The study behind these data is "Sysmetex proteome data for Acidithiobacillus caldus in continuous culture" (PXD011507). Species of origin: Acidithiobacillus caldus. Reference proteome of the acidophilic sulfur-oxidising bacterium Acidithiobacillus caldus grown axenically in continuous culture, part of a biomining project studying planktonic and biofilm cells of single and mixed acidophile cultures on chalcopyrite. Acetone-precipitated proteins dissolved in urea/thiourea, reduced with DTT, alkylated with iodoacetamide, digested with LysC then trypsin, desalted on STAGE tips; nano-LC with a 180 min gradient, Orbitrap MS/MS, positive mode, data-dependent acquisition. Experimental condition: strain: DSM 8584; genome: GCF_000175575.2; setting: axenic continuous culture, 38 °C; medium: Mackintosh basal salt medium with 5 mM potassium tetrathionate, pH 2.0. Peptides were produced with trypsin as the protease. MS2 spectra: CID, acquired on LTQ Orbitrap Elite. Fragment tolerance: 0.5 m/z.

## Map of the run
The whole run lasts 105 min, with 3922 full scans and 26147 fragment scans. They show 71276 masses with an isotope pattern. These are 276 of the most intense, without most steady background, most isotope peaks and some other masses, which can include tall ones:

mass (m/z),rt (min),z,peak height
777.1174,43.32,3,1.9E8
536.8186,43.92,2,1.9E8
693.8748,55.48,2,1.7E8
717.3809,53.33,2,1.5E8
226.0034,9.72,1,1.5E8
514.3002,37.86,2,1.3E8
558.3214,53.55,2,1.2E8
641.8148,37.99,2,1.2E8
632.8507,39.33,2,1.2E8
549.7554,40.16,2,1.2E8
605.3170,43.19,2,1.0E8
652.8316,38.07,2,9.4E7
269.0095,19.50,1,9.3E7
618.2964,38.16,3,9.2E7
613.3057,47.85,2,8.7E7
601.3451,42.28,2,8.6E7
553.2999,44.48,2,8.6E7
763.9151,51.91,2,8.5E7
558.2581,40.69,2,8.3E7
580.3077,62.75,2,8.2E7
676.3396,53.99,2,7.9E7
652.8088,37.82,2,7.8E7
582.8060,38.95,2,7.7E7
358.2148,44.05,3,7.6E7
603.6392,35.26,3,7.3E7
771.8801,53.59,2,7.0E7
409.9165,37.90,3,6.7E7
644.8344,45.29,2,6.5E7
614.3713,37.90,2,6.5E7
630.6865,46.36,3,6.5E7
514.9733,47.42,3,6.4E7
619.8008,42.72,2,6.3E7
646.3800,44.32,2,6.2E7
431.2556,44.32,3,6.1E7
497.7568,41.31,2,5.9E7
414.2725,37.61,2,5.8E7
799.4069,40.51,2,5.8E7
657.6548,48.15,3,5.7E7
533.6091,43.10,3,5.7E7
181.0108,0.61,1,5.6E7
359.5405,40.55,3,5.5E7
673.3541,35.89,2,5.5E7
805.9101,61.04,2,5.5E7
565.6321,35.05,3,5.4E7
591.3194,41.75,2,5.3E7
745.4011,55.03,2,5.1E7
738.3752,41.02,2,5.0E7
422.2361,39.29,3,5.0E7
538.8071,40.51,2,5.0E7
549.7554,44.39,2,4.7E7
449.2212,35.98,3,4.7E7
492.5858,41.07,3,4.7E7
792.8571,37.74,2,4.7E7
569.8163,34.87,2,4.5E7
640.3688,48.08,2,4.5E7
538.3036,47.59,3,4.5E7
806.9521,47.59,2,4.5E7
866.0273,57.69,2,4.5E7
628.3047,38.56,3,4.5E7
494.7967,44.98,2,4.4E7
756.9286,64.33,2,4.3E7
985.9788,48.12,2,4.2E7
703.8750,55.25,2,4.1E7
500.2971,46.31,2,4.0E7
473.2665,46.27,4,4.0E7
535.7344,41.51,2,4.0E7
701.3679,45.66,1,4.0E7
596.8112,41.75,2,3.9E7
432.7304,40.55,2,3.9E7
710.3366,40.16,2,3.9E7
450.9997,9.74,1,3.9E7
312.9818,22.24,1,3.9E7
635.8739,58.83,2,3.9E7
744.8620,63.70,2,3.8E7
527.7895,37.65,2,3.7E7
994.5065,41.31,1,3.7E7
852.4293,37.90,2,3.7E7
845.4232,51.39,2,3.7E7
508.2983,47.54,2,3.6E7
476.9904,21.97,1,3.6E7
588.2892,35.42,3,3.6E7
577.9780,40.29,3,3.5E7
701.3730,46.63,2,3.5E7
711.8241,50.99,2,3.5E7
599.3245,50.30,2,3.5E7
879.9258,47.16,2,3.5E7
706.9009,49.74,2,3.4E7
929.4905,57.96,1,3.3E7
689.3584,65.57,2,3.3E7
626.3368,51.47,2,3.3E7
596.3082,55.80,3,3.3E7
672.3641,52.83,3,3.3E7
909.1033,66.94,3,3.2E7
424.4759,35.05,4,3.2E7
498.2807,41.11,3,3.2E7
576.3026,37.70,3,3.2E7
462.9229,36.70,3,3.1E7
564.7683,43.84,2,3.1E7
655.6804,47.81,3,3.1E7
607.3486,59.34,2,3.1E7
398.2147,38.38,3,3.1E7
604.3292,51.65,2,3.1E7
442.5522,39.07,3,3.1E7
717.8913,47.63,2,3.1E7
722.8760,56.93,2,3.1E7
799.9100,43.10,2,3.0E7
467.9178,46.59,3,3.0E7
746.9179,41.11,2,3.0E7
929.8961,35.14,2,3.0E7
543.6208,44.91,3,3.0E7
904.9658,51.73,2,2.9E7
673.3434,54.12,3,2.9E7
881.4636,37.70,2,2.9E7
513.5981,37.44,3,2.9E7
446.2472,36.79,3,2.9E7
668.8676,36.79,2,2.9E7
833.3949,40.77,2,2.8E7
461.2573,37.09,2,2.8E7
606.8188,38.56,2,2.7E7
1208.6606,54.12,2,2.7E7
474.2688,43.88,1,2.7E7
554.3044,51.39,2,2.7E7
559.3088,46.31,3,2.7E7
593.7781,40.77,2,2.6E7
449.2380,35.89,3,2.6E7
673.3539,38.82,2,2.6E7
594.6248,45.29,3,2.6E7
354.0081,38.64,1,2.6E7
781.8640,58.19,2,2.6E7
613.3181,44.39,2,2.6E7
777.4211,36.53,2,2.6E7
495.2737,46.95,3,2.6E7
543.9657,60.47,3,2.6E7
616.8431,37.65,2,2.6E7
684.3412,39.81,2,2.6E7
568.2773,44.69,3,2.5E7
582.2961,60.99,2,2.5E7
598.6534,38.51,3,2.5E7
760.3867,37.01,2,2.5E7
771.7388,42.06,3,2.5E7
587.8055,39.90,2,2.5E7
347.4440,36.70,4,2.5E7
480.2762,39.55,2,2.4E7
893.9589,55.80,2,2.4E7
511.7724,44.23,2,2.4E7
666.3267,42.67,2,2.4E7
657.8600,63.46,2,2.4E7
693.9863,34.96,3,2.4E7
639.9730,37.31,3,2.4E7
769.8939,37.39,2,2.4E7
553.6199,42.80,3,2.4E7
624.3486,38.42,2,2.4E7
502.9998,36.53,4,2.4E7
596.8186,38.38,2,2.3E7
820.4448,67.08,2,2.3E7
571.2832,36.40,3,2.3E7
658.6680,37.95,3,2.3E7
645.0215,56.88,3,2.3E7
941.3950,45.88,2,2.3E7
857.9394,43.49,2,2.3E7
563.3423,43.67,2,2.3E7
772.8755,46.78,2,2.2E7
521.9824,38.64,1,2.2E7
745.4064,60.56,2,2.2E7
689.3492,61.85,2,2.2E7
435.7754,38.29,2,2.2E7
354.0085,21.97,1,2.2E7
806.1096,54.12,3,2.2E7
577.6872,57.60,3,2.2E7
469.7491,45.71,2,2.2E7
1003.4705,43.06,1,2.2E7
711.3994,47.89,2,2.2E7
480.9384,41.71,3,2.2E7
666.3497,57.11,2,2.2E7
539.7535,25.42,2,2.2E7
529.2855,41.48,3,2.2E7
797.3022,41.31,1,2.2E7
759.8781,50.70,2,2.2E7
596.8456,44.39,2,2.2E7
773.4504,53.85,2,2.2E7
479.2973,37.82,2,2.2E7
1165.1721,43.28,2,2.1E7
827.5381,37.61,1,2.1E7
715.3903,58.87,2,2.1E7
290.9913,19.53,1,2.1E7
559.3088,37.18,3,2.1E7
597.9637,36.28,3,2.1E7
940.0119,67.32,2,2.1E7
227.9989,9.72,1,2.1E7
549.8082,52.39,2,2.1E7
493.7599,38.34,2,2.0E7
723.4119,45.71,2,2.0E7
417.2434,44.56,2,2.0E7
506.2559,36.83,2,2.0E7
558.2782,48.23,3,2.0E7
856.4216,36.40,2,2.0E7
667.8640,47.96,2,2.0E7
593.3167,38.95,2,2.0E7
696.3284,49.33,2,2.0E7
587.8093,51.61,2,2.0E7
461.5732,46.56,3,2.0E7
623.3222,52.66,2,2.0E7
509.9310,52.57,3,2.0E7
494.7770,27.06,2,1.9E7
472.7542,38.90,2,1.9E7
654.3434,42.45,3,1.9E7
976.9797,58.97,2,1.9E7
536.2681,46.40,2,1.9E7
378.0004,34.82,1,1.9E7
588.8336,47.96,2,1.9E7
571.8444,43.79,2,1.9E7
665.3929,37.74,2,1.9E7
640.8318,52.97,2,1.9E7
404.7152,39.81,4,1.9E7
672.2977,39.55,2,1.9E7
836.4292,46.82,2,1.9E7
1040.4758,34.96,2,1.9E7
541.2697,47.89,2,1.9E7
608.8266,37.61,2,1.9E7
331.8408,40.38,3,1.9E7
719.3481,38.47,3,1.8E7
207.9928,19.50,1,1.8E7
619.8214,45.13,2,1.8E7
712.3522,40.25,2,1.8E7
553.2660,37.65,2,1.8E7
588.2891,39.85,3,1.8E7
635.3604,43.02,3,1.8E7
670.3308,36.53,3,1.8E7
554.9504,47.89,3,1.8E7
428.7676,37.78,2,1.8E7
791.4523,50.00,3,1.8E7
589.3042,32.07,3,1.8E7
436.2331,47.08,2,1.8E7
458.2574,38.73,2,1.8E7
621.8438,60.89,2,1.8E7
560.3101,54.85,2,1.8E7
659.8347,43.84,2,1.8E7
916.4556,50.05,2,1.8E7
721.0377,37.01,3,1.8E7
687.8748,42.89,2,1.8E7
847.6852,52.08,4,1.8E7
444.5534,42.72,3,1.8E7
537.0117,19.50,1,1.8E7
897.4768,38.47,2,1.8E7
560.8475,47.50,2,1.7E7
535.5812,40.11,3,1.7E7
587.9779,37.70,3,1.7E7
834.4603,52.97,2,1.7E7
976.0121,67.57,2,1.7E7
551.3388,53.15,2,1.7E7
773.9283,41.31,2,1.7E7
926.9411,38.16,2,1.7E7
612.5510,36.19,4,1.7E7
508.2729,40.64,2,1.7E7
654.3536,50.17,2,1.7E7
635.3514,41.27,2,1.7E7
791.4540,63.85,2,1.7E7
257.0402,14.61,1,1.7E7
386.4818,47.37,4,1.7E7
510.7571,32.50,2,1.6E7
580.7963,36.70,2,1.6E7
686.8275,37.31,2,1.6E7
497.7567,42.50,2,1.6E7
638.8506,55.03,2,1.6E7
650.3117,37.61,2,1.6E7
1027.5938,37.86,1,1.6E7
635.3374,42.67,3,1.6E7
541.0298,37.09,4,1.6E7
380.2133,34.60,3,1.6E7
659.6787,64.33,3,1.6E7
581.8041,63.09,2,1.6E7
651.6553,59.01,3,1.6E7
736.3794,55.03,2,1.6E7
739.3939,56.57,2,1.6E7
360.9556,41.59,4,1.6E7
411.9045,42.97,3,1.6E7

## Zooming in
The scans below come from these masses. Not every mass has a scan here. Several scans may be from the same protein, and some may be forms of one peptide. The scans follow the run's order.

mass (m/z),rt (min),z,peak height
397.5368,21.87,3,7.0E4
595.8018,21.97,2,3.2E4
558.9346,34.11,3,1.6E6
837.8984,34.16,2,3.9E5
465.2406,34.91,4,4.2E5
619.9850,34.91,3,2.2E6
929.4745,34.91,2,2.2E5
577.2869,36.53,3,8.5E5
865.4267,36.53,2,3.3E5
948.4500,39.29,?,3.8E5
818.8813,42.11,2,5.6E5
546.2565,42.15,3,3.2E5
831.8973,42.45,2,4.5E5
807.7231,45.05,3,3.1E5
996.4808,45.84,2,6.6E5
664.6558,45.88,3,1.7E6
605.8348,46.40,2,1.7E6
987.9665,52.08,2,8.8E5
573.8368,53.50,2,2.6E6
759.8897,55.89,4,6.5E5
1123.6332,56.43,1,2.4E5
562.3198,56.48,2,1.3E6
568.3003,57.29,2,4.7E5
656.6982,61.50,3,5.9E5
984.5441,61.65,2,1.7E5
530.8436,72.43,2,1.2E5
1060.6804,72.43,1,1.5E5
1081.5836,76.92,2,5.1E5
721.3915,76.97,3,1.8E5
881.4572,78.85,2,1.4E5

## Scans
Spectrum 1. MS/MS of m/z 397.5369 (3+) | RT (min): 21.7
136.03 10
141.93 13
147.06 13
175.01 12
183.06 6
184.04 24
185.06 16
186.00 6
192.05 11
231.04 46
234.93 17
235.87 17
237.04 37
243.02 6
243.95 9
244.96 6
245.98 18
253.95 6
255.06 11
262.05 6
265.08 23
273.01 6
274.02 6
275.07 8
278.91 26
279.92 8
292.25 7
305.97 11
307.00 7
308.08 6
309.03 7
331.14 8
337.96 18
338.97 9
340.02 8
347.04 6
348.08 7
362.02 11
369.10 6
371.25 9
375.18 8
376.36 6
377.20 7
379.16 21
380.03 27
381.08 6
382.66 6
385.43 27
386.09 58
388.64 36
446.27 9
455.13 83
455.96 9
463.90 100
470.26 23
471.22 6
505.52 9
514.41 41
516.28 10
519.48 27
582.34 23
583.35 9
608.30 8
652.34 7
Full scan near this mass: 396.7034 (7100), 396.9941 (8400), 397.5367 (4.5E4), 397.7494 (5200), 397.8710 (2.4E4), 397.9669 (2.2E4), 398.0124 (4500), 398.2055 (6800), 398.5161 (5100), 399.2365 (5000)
Fragment matches: y_1 +R 175.01, y_4 +GTH 470.26, y_5++ +I 292.25, y_8++ +QSQ 463.90, y_9++ +T 514.41, b_2 +YT 265.08, b_5 +QSQ 608.30, b_3-H2O 375.18, a_2 237.04, imm(Y) 136.03, y_4 isotope 471.22
Suggested sequence: YTQSQIGTHR
P(correct): 0.95
From: NAD-dependent dehydratase (BAE27_09125, A0A1E7Z4M6)

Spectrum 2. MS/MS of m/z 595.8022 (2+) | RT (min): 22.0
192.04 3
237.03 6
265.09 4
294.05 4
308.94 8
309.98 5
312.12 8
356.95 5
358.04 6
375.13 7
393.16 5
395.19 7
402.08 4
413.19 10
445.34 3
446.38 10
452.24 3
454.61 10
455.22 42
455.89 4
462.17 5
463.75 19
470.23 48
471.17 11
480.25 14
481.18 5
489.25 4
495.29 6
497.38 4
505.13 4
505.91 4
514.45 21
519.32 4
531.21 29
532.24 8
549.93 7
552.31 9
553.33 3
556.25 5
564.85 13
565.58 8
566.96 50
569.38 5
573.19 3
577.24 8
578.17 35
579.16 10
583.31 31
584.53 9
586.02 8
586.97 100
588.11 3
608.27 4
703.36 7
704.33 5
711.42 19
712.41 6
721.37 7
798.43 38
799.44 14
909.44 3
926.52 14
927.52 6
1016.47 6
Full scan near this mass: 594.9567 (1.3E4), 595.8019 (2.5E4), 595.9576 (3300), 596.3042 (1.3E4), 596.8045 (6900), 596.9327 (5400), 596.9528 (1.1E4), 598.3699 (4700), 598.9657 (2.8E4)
Same neutral mass as scan 1, at another charge and at about the same time. The peaks in common include that scan's b_2, b_5, y_4, y_8++ and y_9++.
Fragment matches: y_2 +HR 312.12, y_3 +T 413.19, y_4 +G 470.23, y_5 +I 583.31, y_6 +Q 711.42, y_7 +S 798.43, y_8 +Q 926.52, y_8++ 463.75, y_9++ +T 514.45, b_2 +YT 265.09, b_3 +Q 393.16, b_4 +S 480.25, b_5 +Q 608.27, b_6 +I 721.37, b_9 +GTH 1016.47, y_3-H2O 395.19, y_8-NH3 909.44, b_3-H2O 375.13, b_4-H2O 462.17, b_6-H2O 703.36, a_2 237.03, prec-H2O++ 586.97, y_4 isotope 471.17, b_4 isotope 481.18, y_6 isotope 712.41, y_7 isotope 799.44, y_8 isotope 927.52
Suggested sequence: YTQSQIGTHR
P(correct): 0.99
From: NAD-dependent dehydratase (BAE27_09125, A0A1E7Z4M6)

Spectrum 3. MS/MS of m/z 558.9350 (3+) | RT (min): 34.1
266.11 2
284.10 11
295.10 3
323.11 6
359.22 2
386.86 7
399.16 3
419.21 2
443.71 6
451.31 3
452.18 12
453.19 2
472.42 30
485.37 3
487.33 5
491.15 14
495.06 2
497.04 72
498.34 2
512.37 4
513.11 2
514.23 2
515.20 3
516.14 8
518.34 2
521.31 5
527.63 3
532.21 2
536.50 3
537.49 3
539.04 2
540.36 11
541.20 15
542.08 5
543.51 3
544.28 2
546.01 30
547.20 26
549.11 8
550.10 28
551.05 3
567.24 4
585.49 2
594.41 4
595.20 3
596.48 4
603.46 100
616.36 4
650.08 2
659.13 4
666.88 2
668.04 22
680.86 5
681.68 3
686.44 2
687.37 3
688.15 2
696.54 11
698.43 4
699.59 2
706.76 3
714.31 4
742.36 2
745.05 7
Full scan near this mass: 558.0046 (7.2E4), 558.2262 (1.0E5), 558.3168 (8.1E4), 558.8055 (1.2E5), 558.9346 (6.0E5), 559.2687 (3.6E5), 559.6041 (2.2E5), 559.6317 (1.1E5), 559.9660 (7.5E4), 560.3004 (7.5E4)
Fragment matches: y_3 +IAR 359.22, y_4 +Q 487.33, y_5 +E 616.36, y_8++ +GNR 472.42, y_9++ +F 546.01, y_10++ +D 603.46, y_11++ +E 668.04, y_12++ +G 696.54, y_13+++ +P 497.04, b_3 +EGP 284.10, b_9++ or b_5-H2O 452.18
Suggested sequence: EGPGEDFGNREQIAR
P(correct): 0.99
From: Chaperone protein HtpG (htpG, A0A1E7YLV1)

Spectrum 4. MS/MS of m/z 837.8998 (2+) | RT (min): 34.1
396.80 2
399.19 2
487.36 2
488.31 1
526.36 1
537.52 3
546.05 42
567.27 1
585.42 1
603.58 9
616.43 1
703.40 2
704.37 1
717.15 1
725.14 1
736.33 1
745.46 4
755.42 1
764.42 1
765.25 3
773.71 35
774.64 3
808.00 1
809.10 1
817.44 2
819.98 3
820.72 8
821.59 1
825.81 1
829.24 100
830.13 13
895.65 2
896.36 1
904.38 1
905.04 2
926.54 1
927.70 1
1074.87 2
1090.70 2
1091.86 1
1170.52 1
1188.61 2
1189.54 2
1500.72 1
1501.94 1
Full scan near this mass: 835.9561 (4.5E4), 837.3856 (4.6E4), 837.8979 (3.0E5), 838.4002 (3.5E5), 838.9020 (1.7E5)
The same neutral mass as scan 3, in a different charge state and at about the same time. The peaks in common include scan 3's y_4, y_9++ and y_10++.
Fragment matches: y_4 487.36, y_9 1090.70, y_9++ 546.05, y_10++ +D 603.58, y_14++ 773.71, prec-H2O++ 829.24, y_9 isotope 1091.86
Suggested sequence: EGPGEDFGNREQIAR
P(correct): 0.90
From: Chaperone protein HtpG (htpG, A0A1E7YLV1)

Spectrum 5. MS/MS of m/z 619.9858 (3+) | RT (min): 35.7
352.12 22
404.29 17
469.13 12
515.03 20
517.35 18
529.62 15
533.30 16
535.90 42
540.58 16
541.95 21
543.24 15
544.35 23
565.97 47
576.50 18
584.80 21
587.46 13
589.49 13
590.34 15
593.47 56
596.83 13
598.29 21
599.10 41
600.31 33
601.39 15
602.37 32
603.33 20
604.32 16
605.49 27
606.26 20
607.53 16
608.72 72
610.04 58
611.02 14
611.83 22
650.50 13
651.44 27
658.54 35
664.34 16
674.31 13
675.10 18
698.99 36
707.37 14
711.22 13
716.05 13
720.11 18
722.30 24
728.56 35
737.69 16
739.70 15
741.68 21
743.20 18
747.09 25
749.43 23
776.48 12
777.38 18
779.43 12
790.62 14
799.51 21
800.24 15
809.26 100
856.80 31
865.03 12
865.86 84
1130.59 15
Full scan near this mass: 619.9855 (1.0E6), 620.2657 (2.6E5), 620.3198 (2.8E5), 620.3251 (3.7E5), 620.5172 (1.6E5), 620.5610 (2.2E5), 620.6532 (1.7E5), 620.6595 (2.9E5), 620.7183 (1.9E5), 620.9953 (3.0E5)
Fragment matches: y_5 590.34, y_6 +W 776.48, y_9++ +GAE 517.35, y_10 +P 1130.59, y_10++ 565.97, y_12++ +GK 658.54, y_13++ +D 716.05, y_15++ +GE 809.26, y_16++ +L 865.86, b_5 543.24, b_7 +GK 728.56, b_11++ 541.95, b_15++ 799.51, b_16++ +N 856.80
Suggested sequence: KLGEDGKPGAEWETVNK
P(correct): 0.99
From: Chaperone protein HtpG (htpG, A0A1E7YLV1)

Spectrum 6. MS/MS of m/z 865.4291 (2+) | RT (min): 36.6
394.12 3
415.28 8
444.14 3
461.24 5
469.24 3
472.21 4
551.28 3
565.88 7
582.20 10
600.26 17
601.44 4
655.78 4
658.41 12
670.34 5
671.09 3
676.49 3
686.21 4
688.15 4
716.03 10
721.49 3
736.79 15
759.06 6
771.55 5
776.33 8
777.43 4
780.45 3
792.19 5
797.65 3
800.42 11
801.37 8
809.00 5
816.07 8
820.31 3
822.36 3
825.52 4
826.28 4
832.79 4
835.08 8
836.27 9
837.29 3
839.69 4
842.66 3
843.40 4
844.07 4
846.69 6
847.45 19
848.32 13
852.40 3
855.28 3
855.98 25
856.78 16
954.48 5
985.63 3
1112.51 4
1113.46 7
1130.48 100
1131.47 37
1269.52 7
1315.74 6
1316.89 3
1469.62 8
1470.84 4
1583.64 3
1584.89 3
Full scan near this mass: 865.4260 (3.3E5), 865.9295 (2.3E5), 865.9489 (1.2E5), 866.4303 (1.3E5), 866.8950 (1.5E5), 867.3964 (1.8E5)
Against scan 5, the neutral mass is about 128.09 Da lighter. The peaks in common include that scan's y_6, y_10, y_10++, y_12++, y_13++ and y_15++. Shifted by that mass: scan 5's b_5 to 415.28 (b_4 here), b_7 to 600.26 (b_6 here).
Fragment matches: y_4 461.24, y_6 +WE 776.33, y_10 1130.48, y_10++ 565.88, y_12 +GK 1315.74, y_12++ 658.41, y_13++ +D 716.03, y_14++ +E 780.45, y_15++ +G 809.00, b_4 415.28, b_5 +G 472.21, b_6 +K 600.26, b_10 954.48, b_12 +WE 1269.52, b_14 +TV 1469.62, b_15 +N 1583.64, y_10-NH3 1113.46, b_6-H2O 582.20, b_6 isotope 601.44, y_6 isotope 777.43, y_10 isotope 1131.47, y_12 isotope 1316.89
Suggested sequence: LGEDGKPGAEWETVNK
P(correct): 0.99
From: Chaperone protein HtpG (htpG, A0A1E7YLV1)

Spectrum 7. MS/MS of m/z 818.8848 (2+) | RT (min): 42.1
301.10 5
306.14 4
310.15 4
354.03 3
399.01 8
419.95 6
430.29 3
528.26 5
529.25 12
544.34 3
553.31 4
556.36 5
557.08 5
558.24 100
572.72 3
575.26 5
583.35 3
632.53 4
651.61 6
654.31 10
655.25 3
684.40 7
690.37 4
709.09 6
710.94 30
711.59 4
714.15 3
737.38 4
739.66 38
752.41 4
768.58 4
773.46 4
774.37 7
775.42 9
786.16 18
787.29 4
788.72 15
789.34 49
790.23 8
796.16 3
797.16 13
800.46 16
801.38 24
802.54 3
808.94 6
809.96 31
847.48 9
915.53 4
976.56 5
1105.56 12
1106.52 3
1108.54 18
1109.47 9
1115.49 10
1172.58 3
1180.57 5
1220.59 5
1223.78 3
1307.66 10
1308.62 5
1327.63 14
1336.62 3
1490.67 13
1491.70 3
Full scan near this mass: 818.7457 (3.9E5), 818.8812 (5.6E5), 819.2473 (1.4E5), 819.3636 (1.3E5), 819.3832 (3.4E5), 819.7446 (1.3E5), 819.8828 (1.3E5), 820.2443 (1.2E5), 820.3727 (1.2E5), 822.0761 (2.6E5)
Fragment matches: y_2 +YK 310.15, y_4 +AF 528.26, y_5 +R 684.40, y_6 +Y 847.48, y_7 +E 976.56, y_8 +E 1105.56, y_8++ 553.31, y_9 +D 1220.59, y_10 +S 1307.66, y_10++ 654.31, y_11++ +I 710.94, y_12++ +E 775.42, b_10 1180.57, b_11 +F 1327.63, b_12 +Y 1490.67, prec-H2O++ 809.96, y_8 isotope 1106.52, y_10 isotope 1308.62, b_12 isotope 1491.70
Suggested sequence: SEISDEEYRAFYK
P(correct): 0.99
From: Chaperone protein HtpG (htpG, A0A1E7YLV1)

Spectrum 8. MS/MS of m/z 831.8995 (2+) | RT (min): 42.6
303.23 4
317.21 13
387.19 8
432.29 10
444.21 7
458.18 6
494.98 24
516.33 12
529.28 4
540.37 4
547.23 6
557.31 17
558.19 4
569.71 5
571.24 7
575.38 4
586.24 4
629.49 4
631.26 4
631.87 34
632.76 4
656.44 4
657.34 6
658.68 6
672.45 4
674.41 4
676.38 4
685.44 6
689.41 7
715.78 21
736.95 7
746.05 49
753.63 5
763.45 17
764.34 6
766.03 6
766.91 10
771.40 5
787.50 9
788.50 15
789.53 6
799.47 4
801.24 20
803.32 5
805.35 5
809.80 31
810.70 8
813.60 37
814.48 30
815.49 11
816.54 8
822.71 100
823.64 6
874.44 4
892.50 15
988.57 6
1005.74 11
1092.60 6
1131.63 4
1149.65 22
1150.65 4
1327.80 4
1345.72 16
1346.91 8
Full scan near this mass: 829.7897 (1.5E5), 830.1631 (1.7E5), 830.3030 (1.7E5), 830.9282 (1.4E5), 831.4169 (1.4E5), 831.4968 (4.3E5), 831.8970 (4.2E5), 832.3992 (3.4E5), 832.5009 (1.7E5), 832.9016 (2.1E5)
Fragment matches: y_2 +RK 303.23, y_3 +E 432.29, y_5 +ED 676.38, y_6 +S 763.45, y_7 +E 892.50, y_8 +L 1005.74, y_9 +S 1092.60, y_10 +G 1149.65, y_10++ 575.38, y_11++ +L 631.87, y_12++ +D 689.41, y_13++ +L 746.05, b_6 571.24, b_8 +SL 771.40, y_4-H2O 529.28, y_7-H2O 874.44, y_8-NH3 988.57, y_10-H2O 1131.63, prec-H2O++ 822.71, y_6 isotope 764.34, y_10 isotope 1150.65
Suggested sequence: GDLDLGSLESEDERK
P(correct): 0.99
From: Chaperone protein HtpG (htpG, A0A1E7YLV1)

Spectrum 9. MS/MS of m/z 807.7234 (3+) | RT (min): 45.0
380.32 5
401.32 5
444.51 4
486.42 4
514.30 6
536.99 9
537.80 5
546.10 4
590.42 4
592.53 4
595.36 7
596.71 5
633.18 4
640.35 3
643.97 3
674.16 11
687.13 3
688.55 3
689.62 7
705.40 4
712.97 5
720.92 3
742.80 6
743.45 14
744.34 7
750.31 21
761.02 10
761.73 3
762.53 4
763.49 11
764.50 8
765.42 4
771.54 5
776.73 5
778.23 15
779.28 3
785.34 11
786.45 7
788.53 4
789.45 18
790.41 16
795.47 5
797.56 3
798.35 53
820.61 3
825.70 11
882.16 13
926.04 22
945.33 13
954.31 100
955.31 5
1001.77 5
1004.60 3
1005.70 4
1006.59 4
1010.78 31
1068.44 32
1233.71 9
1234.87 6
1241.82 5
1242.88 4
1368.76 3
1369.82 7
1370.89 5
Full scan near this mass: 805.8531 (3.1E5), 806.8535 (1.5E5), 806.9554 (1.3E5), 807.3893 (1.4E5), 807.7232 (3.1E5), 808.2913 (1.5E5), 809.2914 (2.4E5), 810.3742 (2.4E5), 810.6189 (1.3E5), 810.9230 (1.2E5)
Fragment matches: y_6 705.40, y_13++ 761.02, y_14++ +E 825.70, y_15++ +L 882.16, y_17++ +GS 954.31, y_18++ +L 1010.78, y_18+++ 674.16, y_19++ +D 1068.44, b_4 401.32, b_5 +L 514.30, b_8 +GSL 771.54, b_7-H2O 640.35, a_8 743.45, y_17-H2O++ or y_17-NH3++ 945.33
Suggested sequence: GDLDLGSLESEDERKAQEATEK at M+1
P(correct): 0.90
From: Chaperone protein HtpG (htpG, A0A1E7YLV1)

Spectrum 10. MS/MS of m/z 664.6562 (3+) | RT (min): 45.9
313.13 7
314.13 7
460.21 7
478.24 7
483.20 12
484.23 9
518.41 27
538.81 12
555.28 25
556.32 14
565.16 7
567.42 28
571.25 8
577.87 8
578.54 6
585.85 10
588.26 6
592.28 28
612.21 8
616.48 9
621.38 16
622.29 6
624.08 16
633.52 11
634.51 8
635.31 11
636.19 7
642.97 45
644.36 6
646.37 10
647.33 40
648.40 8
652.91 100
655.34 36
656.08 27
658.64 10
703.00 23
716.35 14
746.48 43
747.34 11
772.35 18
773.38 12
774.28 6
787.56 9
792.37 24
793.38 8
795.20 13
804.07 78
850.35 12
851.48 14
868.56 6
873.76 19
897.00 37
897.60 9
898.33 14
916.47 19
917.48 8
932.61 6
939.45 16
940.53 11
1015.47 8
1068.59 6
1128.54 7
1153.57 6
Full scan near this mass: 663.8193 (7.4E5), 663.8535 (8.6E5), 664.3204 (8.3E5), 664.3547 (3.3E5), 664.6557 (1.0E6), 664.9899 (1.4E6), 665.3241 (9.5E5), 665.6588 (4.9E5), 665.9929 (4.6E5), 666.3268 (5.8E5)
Fragment matches: y_7 792.37, y_8 +F 939.45, y_9++ +H 538.81, y_10++ +G 567.42, y_11++ +L 624.08, y_13++ +AS 703.00, y_15++ +DS 804.07, y_16++ +E 868.56, y_17++ +G 897.00, y_18++ +A 932.61, b_6 588.26, b_10 916.47, b_5-H2O 483.20, b_6-NH3 571.25, b_11-H2O++ 518.41, y_14++ or b_8 746.48, y_7 isotope 793.38, b_10 isotope 917.48, y_8 isotope 940.53
Suggested sequence: QAGEDSASLGHFTYLNGPK
P(correct): 0.99
From: NAD-dependent dehydratase (BAE27_09125, A0A1E7Z4M6)

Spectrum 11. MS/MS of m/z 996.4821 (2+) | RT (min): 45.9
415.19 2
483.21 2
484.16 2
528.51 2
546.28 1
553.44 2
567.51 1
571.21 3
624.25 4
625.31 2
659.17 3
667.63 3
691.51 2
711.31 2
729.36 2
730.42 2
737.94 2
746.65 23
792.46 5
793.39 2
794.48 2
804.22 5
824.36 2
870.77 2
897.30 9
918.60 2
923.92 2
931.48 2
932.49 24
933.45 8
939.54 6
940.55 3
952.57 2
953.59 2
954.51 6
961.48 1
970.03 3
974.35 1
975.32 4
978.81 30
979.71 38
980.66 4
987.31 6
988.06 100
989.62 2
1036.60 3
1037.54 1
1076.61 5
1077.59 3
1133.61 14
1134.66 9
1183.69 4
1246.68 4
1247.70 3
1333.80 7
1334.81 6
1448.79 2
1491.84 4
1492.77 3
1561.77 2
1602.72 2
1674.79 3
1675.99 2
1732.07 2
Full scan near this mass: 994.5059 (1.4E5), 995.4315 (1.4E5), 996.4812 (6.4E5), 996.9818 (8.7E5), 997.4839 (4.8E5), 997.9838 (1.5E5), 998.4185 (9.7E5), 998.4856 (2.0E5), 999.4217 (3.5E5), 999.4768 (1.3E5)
The same neutral mass as scan 10, at another charge and at about the same time. Shared peaks include scan 10's y_7, y_8, y_17++ and y_18++.
Fragment matches: y_4 415.19, y_5 +L 528.51, y_6 +Y 691.51, y_7 +T 792.46, y_8 +F 939.54, y_9 +H 1076.61, y_10 +G 1133.61, y_11 +L 1246.68, y_12 +S 1333.80, y_12++ 667.63, y_14 +SA 1491.84, y_14++ 746.65, y_17++ +GED 897.30, y_18++ +A 932.49, b_7 659.17, b_5-H2O 483.21, b_5-NH3 484.16, b_6-NH3 571.21, b_8-NH3 729.36, b_11-NH3 1036.60, b_12-NH3 1183.69, b_16-NH3 1674.79, y_7 isotope 793.39, y_8 isotope 940.55, b_11-NH3 isotope 1037.54, y_9 isotope 1077.59, y_10 isotope 1134.66, y_11 isotope 1247.70, y_12 isotope 1334.81, y_14 isotope 1492.77
Suggested sequence: QAGEDSASLGHFTYLNGPK
P(correct): 0.99
From: NAD-dependent dehydratase (BAE27_09125, A0A1E7Z4M6)

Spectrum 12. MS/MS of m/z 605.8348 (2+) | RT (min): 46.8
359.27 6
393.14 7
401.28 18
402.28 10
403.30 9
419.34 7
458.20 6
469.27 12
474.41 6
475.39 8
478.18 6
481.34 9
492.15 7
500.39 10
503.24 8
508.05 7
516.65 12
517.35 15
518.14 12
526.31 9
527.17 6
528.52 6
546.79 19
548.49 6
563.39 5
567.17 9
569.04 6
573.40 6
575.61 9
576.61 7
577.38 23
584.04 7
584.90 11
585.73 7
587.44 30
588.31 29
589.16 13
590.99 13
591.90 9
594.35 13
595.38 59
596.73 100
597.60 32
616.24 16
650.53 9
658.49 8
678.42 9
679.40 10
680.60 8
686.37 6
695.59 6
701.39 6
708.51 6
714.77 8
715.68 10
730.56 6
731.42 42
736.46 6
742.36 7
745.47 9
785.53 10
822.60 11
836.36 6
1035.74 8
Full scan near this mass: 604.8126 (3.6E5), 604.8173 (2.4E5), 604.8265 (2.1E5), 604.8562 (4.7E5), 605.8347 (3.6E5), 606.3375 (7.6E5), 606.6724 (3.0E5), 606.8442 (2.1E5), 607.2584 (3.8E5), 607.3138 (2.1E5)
Fragment matches: y_5 595.38, y_6 +I 708.51, b_4 503.24, b_5 +I 616.24, prec-H2O++ 596.73
Suggested sequence: YSDHIPLPIR
P(correct): 0.60
From: Chaperone protein HtpG (htpG, A0A1E7YLV1), if the peptide is right

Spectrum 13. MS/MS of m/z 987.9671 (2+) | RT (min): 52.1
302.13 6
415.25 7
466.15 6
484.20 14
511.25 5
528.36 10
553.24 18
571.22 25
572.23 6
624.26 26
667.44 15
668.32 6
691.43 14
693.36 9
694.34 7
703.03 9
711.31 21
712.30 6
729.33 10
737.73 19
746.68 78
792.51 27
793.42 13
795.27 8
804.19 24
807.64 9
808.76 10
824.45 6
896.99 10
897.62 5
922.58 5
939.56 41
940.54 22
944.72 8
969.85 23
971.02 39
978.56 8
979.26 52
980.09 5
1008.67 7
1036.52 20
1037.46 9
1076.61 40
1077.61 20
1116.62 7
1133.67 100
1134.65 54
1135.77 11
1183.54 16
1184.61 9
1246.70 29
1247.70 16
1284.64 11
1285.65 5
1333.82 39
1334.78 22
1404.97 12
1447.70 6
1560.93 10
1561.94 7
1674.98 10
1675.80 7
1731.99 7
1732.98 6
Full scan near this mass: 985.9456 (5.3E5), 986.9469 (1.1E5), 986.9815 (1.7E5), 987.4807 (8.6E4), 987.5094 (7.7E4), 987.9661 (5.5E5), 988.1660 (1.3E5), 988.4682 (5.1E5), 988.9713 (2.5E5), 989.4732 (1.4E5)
Relative to scan 10, this peptide measures about 17.03 Da lighter. Recurring here: scan 10's y_7, y_8, y_13++, y_15++ and y_17++. Moved by the same mass: scan 10's b_6 to 571.22.
Fragment matches: y_4 415.25, y_5 +L 528.36, y_6 +Y 691.43, y_7 +T 792.51, y_8 +F 939.56, y_9 +H 1076.61, y_10 +G 1133.67, y_11 +L 1246.70, y_12 +S 1333.82, y_12++ 667.44, y_13 +A 1404.97, y_13++ 703.03, y_14++ +S 746.68, y_15++ +D 804.19, y_17++ +GE 896.99, b_5 484.20, b_6 +S 571.22, b_8 +AS 729.33, b_11 +LGH 1036.52, b_12 +F 1183.54, b_13 +T 1284.64, b_14 +Y 1447.70, b_17 +LNG 1731.99, y_5-NH3 511.25, y_8-NH3 922.58, y_10-NH3 1116.62, b_5-H2O 466.15, b_6-H2O 553.24, b_7-H2O 624.26, b_8-H2O 711.31, b_9-H2O 824.45, prec-H2O++ 979.26, b_6 isotope 572.23, y_7 isotope 793.42, y_8 isotope 940.54, b_11 isotope 1037.46, y_9 isotope 1077.61, y_10 isotope 1134.65, b_12 isotope 1184.61, y_11 isotope 1247.70, b_13 isotope 1285.65, y_12 isotope 1334.78, b_17 isotope 1732.98
Suggested sequence: [-17.0265]-QAGEDSASLGHFTYLNGPK
P(correct): 0.99
From: NAD-dependent dehydratase (BAE27_09125, A0A1E7Z4M6)

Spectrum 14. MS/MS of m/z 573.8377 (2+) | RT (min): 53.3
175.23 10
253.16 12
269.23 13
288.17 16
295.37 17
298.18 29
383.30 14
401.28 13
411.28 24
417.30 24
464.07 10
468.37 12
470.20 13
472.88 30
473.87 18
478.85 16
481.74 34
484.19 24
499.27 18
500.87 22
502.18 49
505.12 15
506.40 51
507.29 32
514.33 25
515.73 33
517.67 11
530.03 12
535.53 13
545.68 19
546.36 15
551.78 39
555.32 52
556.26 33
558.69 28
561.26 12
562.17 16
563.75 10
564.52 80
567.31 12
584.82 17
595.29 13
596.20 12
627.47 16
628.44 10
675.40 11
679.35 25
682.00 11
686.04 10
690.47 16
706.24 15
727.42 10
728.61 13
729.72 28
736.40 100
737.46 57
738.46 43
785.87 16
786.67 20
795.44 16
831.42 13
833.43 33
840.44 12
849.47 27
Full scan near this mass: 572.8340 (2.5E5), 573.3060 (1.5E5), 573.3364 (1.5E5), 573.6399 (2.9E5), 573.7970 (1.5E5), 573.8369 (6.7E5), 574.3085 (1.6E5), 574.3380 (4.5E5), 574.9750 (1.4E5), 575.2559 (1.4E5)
Fragment matches: y_1 +R 175.23, y_7 679.35, y_8 +G 736.40, y_9 +L 849.47, y_10++ +I 481.74, b_3 +IAI 298.18, b_4 +L 411.28, b_5 +G 468.37, y_9-H2O 831.42, a_4 383.30, prec-H2O++ 564.52, y_8 isotope 737.46
Suggested sequence: IAILGGSGFVGR
P(correct): 0.95
From: NAD-dependent dehydratase (BAE27_09125, A0A1E7Z4M6)

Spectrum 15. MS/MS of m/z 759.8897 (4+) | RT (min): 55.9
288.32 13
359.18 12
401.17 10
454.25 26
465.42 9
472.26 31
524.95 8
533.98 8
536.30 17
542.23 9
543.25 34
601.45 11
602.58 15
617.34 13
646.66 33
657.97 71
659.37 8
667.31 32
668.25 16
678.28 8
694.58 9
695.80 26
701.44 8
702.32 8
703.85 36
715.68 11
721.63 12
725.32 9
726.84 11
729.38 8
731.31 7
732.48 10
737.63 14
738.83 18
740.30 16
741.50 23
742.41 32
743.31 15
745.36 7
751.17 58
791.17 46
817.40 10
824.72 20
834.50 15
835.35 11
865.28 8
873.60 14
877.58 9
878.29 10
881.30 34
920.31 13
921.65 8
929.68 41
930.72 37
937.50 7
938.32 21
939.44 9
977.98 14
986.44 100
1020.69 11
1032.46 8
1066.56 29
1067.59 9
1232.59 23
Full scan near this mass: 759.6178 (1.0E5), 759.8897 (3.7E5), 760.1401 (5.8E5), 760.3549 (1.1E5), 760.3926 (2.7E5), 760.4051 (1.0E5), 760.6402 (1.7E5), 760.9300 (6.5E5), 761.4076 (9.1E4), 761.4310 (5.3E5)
Fragment matches: y_6 701.44, y_8 +PM 929.68, y_8++ 465.42, y_11++ +PQH 646.66, y_14++ +EIN 824.72, y_15++ +L 881.30, y_16++ +I 937.50, y_21+++ 791.17, b_5 536.30, b_6 +M 667.31, b_9 +PSS 938.32, b_13++ 695.80, b_16++ +EIN 873.60, b_22+++ 817.40, b_10++ or y_9++ 533.98, y_17+++ or b_18+++ 657.97, b_14-H2O++ or y_13-H2O++ 751.17, y_17++ or b_18++ 986.44, y_9 or b_10 1066.56, b_6 isotope 668.25, b_9 isotope 939.44
Suggested sequence: [-17.0265]-QTGHEMPSSKPILEINPQHPMLAQIEK
P(correct): 0.99
From: Chaperone protein HtpG (htpG, A0A1E7YLV1)

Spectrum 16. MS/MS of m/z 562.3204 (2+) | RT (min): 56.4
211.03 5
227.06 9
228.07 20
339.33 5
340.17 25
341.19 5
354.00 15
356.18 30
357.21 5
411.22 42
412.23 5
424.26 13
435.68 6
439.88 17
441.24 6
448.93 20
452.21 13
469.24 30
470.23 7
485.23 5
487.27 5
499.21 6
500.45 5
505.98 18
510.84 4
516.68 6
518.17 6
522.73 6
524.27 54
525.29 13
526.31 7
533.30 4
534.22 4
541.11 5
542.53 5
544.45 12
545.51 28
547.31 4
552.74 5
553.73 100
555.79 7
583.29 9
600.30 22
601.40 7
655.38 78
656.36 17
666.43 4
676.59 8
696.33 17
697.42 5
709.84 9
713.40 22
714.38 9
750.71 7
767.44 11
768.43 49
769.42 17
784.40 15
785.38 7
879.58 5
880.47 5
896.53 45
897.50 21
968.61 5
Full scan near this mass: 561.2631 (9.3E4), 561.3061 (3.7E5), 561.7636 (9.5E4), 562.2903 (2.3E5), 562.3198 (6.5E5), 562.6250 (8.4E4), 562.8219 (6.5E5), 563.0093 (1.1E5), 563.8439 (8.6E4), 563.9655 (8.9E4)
Fragment matches: y_2 +AH 227.06, y_3 +L 340.17, y_4 +A 411.22, y_5 +L 524.27, y_6 +M 655.38, y_7 +L 768.43, y_8 +Q 896.53, y_8++ 448.93, y_9++ +N 505.98, b_2 +LN 228.07, b_3 +Q 356.18, b_4 +L 469.24, b_5 +M 600.30, b_6 +L 713.40, b_7 +A 784.40, b_9 +LA 968.61, b_2-NH3 211.03, b_4-NH3 452.21, b_5-NH3 583.29, b_6-NH3 696.33, b_7-NH3 767.44, b_8-NH3 880.47, a_4 441.24, prec-H2O++ 553.73, b_3 isotope 357.21, y_4 isotope 412.23, b_4 isotope 470.23, y_5 isotope 525.29, b_5 isotope 601.40, y_6 isotope 656.36, b_6-NH3 isotope 697.42, b_6 isotope 714.38, y_7 isotope 769.42, b_7 isotope 785.38
Suggested sequence: LNQLMLALAH
P(correct): 0.99
From: Chaperone protein HtpG (htpG, A0A1E7YLV1)

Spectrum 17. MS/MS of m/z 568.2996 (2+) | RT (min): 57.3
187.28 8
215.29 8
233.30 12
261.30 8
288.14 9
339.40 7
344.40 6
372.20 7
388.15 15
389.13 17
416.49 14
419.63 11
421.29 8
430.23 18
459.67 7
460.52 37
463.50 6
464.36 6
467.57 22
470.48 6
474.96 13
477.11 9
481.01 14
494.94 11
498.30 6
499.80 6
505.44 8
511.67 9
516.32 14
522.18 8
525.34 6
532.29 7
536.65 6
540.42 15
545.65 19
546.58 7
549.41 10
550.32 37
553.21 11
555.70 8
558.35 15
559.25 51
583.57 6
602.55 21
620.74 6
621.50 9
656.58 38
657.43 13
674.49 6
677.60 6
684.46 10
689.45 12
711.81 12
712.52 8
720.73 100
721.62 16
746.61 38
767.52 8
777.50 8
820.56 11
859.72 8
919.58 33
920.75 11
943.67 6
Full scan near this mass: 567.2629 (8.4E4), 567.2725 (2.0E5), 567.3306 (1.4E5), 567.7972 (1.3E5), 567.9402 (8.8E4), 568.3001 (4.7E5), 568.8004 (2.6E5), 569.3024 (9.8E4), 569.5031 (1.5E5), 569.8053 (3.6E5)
Fragment matches: y_3 +QLR 416.49, y_4 +W 602.55, y_5 +S 689.45, y_6 +G 746.61, y_7 +L 859.72, b_8-H2O 943.67, a_7 820.56, prec-H2O++ 559.25
Suggested sequence: EFLGSWQLR
P(correct): 0.99
From: Chaperone protein HtpG (htpG, A0A1E7YLV1)

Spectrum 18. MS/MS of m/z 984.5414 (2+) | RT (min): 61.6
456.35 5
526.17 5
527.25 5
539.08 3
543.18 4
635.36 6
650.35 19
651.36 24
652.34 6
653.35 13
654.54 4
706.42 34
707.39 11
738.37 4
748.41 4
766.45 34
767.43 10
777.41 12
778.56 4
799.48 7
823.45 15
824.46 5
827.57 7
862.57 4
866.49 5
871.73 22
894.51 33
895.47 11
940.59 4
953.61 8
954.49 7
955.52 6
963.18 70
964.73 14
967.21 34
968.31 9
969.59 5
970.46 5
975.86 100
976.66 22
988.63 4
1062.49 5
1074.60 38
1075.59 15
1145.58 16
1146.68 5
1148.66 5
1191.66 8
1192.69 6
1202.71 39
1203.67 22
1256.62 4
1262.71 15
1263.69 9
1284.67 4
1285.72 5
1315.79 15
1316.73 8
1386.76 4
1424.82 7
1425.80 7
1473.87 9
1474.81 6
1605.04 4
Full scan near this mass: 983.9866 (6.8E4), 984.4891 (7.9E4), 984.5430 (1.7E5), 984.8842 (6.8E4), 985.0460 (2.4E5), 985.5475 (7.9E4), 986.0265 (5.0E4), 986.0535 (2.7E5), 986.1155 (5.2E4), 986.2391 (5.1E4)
Fragment matches: y_6 706.42, y_7 +A 777.41, y_10 +SPI 1074.60, y_11 +A 1145.58, y_12 +G 1202.71, y_13 +L 1315.79, y_14 +A 1386.76, y_15 +S 1473.87, y_17++ +HM 871.73, b_6 653.35, b_7 +L 766.45, b_8 +G 823.45, b_9 +A 894.51, b_12 +SPI 1191.66, b_13 +A 1262.71, y_9-H2O 969.59, y_9-NH3 970.46, b_6-H2O 635.36, b_7-H2O 748.41, a_7 738.37, a_9 866.49, a_10 953.61, prec-H2O++ 975.86, b_6 isotope 654.54, y_6 isotope 707.39, b_7 isotope 767.43, y_7 isotope 778.56, b_8 isotope 824.46, b_9 isotope 895.47, y_10 isotope 1075.59, y_11 isotope 1146.68, b_12 isotope 1192.69, y_12 isotope 1203.67, b_13 isotope 1263.69, y_13 isotope 1316.73, y_15 isotope 1474.81
Suggested sequence: LLHMSALGASPIAPSAYLR
P(correct): 0.99
From: NAD-dependent dehydratase (BAE27_09125, A0A1E7Z4M6)

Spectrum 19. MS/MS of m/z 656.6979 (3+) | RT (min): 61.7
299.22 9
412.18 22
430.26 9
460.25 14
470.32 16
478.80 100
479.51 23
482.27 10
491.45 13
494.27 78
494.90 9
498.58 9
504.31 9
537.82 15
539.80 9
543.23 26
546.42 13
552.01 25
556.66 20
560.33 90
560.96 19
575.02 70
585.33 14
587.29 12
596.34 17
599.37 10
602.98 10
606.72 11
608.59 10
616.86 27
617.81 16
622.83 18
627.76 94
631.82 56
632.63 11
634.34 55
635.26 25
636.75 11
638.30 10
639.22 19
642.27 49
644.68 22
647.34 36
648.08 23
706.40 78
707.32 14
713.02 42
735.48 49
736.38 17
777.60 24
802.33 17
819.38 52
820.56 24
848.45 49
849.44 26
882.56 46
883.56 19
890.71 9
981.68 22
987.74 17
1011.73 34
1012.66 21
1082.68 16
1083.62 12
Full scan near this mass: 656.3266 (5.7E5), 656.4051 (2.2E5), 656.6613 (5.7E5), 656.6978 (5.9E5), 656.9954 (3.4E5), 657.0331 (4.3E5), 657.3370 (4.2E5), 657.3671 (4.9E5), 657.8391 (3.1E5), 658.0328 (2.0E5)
Fragment matches: y_6 706.40, y_7 +A 777.60, y_8 +I 890.71, y_9 +P 987.74, y_9++ 494.27, y_10++ +S 537.82, b_10 981.68, b_10++ 491.45, b_11++ +P 539.80, b_12++ +I 596.34, b_13++ +A 631.82, y_4-H2O 504.31, y_6 isotope 707.32
Suggested sequence: LLHMSALGASPIAPSAYLR
P(correct): 0.90
From: NAD-dependent dehydratase (BAE27_09125, A0A1E7Z4M6)

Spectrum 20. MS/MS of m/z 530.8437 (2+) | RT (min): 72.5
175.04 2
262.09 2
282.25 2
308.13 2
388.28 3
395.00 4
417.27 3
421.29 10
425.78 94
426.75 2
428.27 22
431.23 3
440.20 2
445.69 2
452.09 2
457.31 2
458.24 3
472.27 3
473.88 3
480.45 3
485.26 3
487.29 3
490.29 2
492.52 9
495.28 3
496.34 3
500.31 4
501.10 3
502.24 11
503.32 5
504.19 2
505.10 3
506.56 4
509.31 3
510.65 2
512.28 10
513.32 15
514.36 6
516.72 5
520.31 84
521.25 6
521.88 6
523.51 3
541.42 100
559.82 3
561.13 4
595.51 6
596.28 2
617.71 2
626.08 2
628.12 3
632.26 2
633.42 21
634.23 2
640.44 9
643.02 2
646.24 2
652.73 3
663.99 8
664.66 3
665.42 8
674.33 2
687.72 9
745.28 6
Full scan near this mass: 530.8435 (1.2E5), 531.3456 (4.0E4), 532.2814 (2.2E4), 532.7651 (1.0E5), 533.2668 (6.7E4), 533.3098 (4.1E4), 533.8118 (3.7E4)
Fragment matches: y_4 428.27, y_5 +I 541.42, y_6 +V 640.44, y_8++ +PL 425.78, b_3 +[-17.0265]-QVP 308.13, b_4 +L 421.29, b_5 +V 520.31, b_6 +I 633.42, b_5-H2O 502.24, b_5 isotope 521.25, b_6 isotope 634.23
Suggested sequence: [-17.0265]-QVPLVIPLAK
P(correct): 0.99
From: NAD-dependent dehydratase (BAE27_09125, A0A1E7Z4M6)

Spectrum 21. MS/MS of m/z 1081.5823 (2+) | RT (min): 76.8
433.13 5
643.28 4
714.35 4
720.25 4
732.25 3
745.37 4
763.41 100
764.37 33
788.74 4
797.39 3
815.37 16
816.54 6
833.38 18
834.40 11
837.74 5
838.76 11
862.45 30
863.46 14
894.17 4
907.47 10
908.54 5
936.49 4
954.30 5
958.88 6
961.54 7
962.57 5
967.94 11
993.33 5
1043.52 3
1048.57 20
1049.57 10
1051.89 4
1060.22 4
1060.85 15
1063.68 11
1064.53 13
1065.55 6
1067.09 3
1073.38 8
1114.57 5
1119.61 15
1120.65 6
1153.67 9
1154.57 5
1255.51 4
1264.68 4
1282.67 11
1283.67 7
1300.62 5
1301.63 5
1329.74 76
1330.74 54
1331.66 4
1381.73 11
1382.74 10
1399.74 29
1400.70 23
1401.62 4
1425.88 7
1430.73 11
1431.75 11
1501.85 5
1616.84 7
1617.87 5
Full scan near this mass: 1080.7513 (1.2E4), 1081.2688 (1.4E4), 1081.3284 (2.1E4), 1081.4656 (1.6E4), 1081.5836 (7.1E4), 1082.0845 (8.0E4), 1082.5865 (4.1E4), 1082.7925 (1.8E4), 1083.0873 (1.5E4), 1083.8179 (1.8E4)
Fragment matches: y_7 763.41, y_8 +V 862.45, y_9 +V 961.54, y_10 +S 1048.57, y_11 +A 1119.61, y_13 +PI 1329.74, y_14 +T 1430.73, y_15 +A 1501.85, y_16 +D 1616.84, y_18++ +GI 894.17, y_19++ +F 967.94, b_4 433.13, b_7 +IDA 732.25, b_8 +T 833.38, b_10 +PI 1043.52, b_11 +A 1114.57, b_13 +SV 1300.62, b_14 +V 1399.74, y_7-H2O 745.37, b_6-H2O 643.28, b_7-H2O 714.35, b_8-H2O 815.37, b_13-H2O 1282.67, b_14-H2O 1381.73, y_7 isotope 764.37, b_8-H2O isotope 816.54, b_8 isotope 834.40, y_8 isotope 863.46, y_9 isotope 962.57, y_10 isotope 1049.57, y_11 isotope 1120.65, b_13 isotope 1301.63, y_13 isotope 1330.74, b_14-H2O isotope 1382.74, b_14 isotope 1400.70, y_14 isotope 1431.75, y_16 isotope 1617.87
Suggested sequence: EVFGIDATPIASVVPTYLGGR
P(correct): 0.99
From: NAD-dependent dehydratase (BAE27_09125, A0A1E7Z4M6)

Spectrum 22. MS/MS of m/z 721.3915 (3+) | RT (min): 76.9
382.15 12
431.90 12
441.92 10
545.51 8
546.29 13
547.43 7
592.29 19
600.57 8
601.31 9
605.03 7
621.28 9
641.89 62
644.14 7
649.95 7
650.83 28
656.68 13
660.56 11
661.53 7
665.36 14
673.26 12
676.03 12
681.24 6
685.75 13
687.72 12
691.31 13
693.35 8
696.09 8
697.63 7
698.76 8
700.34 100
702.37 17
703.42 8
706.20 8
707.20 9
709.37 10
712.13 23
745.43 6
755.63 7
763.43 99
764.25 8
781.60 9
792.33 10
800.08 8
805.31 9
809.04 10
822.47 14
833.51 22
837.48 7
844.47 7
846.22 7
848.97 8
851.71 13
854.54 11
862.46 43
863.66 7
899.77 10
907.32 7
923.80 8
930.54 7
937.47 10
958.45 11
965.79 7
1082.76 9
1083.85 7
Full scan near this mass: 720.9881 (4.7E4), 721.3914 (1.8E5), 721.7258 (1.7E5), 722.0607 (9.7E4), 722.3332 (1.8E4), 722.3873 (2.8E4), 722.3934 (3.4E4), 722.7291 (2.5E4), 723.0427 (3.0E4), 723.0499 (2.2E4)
The same neutral mass as scan 21, at another charge and at about the same time. Recurring here: scan 21's b_8, y_7 and y_8.
Fragment matches: y_7 763.43, y_8 +V 862.46, y_8++ 431.90, y_13++ 665.36, y_16++ +DAT 809.04, b_5 546.29, b_8 +DAT 833.51, b_9 +P 930.54, b_12++ +IAS 601.31, b_13++ +V 650.83, b_14++ +V 700.34, b_18++ 937.47, y_7-H2O 745.43, y_8-H2O 844.47, b_13-H2O++ 641.89, y_7 isotope 764.25
Suggested sequence: EVFGIDATPIASVVPTYLGGR
P(correct): 0.90
From: NAD-dependent dehydratase (BAE27_09125, A0A1E7Z4M6)

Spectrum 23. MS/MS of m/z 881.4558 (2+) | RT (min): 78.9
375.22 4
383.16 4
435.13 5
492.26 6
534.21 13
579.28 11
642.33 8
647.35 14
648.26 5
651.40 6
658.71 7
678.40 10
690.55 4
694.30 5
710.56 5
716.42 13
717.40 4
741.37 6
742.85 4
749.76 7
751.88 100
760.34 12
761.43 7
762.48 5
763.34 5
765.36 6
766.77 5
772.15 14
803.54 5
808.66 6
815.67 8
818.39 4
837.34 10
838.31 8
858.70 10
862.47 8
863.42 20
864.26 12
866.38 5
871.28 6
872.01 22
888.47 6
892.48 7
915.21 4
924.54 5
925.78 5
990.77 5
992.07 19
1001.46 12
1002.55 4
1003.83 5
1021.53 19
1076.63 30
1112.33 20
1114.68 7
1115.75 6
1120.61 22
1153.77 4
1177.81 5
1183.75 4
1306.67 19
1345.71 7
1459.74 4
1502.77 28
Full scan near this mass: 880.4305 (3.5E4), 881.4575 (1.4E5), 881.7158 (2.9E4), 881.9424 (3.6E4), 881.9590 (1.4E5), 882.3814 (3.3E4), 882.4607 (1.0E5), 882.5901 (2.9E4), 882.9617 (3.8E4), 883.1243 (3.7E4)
Fragment matches: y_4 492.26, y_5 +S 579.28, y_6 +V 678.40, y_8 +DV 892.48, y_9 +E 1021.53, y_10 +V 1120.61, y_11 +W 1306.67, y_13 +PV 1502.77, y_13++ 751.88, b_5 642.33, b_6 +V 741.37, y_7-NH3 760.34, y_7-NH3 isotope 761.43
Suggested sequence: MQPVWVEDVVSAFVR
P(correct): 0.99
From: NAD-dependent dehydratase (BAE27_09125, A0A1E7Z4M6)

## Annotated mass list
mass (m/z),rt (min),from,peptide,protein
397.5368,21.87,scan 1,YTQSQIGTHR,NAD-dependent dehydratase (A0A1E7Z4M6)
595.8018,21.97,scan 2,YTQSQIGTHR,NAD-dependent dehydratase (A0A1E7Z4M6)
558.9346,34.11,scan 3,EGPGEDFGNREQIAR,htpG
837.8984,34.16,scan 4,EGPGEDFGNREQIAR,htpG
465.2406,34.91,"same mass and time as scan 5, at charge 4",KLGEDGKPGAEWETVNK,htpG
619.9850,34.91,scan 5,KLGEDGKPGAEWETVNK,htpG
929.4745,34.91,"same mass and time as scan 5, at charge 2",KLGEDGKPGAEWETVNK,htpG
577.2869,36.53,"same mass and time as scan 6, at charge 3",LGEDGKPGAEWETVNK,htpG
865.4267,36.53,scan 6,LGEDGKPGAEWETVNK,htpG
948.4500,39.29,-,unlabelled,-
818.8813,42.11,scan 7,SEISDEEYRAFYK,htpG
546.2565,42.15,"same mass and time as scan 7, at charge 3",SEISDEEYRAFYK,htpG
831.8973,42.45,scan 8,GDLDLGSLESEDERK,htpG
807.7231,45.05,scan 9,GDLDLGSLESEDERKAQEATEK at M+1,htpG
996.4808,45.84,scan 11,QAGEDSASLGHFTYLNGPK,NAD-dependent dehydratase (A0A1E7Z4M6)
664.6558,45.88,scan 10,QAGEDSASLGHFTYLNGPK,NAD-dependent dehydratase (A0A1E7Z4M6)
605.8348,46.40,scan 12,YSDHIPLPIR (uncertain),"htpG, if the peptide is right"
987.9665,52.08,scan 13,[-17.0265]-QAGEDSASLGHFTYLNGPK,NAD-dependent dehydratase (A0A1E7Z4M6)
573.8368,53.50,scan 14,IAILGGSGFVGR,NAD-dependent dehydratase (A0A1E7Z4M6)
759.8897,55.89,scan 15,[-17.0265]-QTGHEMPSSKPILEINPQHPMLAQIEK,htpG
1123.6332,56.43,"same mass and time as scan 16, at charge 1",LNQLMLALAH,htpG
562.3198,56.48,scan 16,LNQLMLALAH,htpG
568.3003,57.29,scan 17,EFLGSWQLR,htpG
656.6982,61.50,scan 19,LLHMSALGASPIAPSAYLR,NAD-dependent dehydratase (A0A1E7Z4M6)
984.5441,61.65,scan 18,LLHMSALGASPIAPSAYLR,NAD-dependent dehydratase (A0A1E7Z4M6)
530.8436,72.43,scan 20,[-17.0265]-QVPLVIPLAK,NAD-dependent dehydratase (A0A1E7Z4M6)
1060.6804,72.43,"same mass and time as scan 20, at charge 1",[-17.0265]-QVPLVIPLAK,NAD-dependent dehydratase (A0A1E7Z4M6)
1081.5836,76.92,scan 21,EVFGIDATPIASVVPTYLGGR,NAD-dependent dehydratase (A0A1E7Z4M6)
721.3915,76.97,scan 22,EVFGIDATPIASVVPTYLGGR,NAD-dependent dehydratase (A0A1E7Z4M6)
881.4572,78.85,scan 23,MQPVWVEDVVSAFVR,NAD-dependent dehydratase (A0A1E7Z4M6)

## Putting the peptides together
- Scans 1, 2, 10, 11, 13, 14, 18, 19, 20, 21, 22 and 23: 7 peptides of NAD-dependent dehydratase (BAE27_09125, A0A1E7Z4M6). These scans cover residues 5-16, 120-138, 149-167, 201-210, 215-229, 257-266 and 312-332 of its 346 residues.
- Scans 3, 4, 5, 6, 7, 8, 9, 15, 16 and 17: 9 peptides of Chaperone protein HtpG (htpG, A0A1E7YLV1). These scans cover residues 187-195, 213-229, 239-251, 384-398, 486-507, 557-583 and 619-628 of its 628 residues. Scan 12 may belong here too.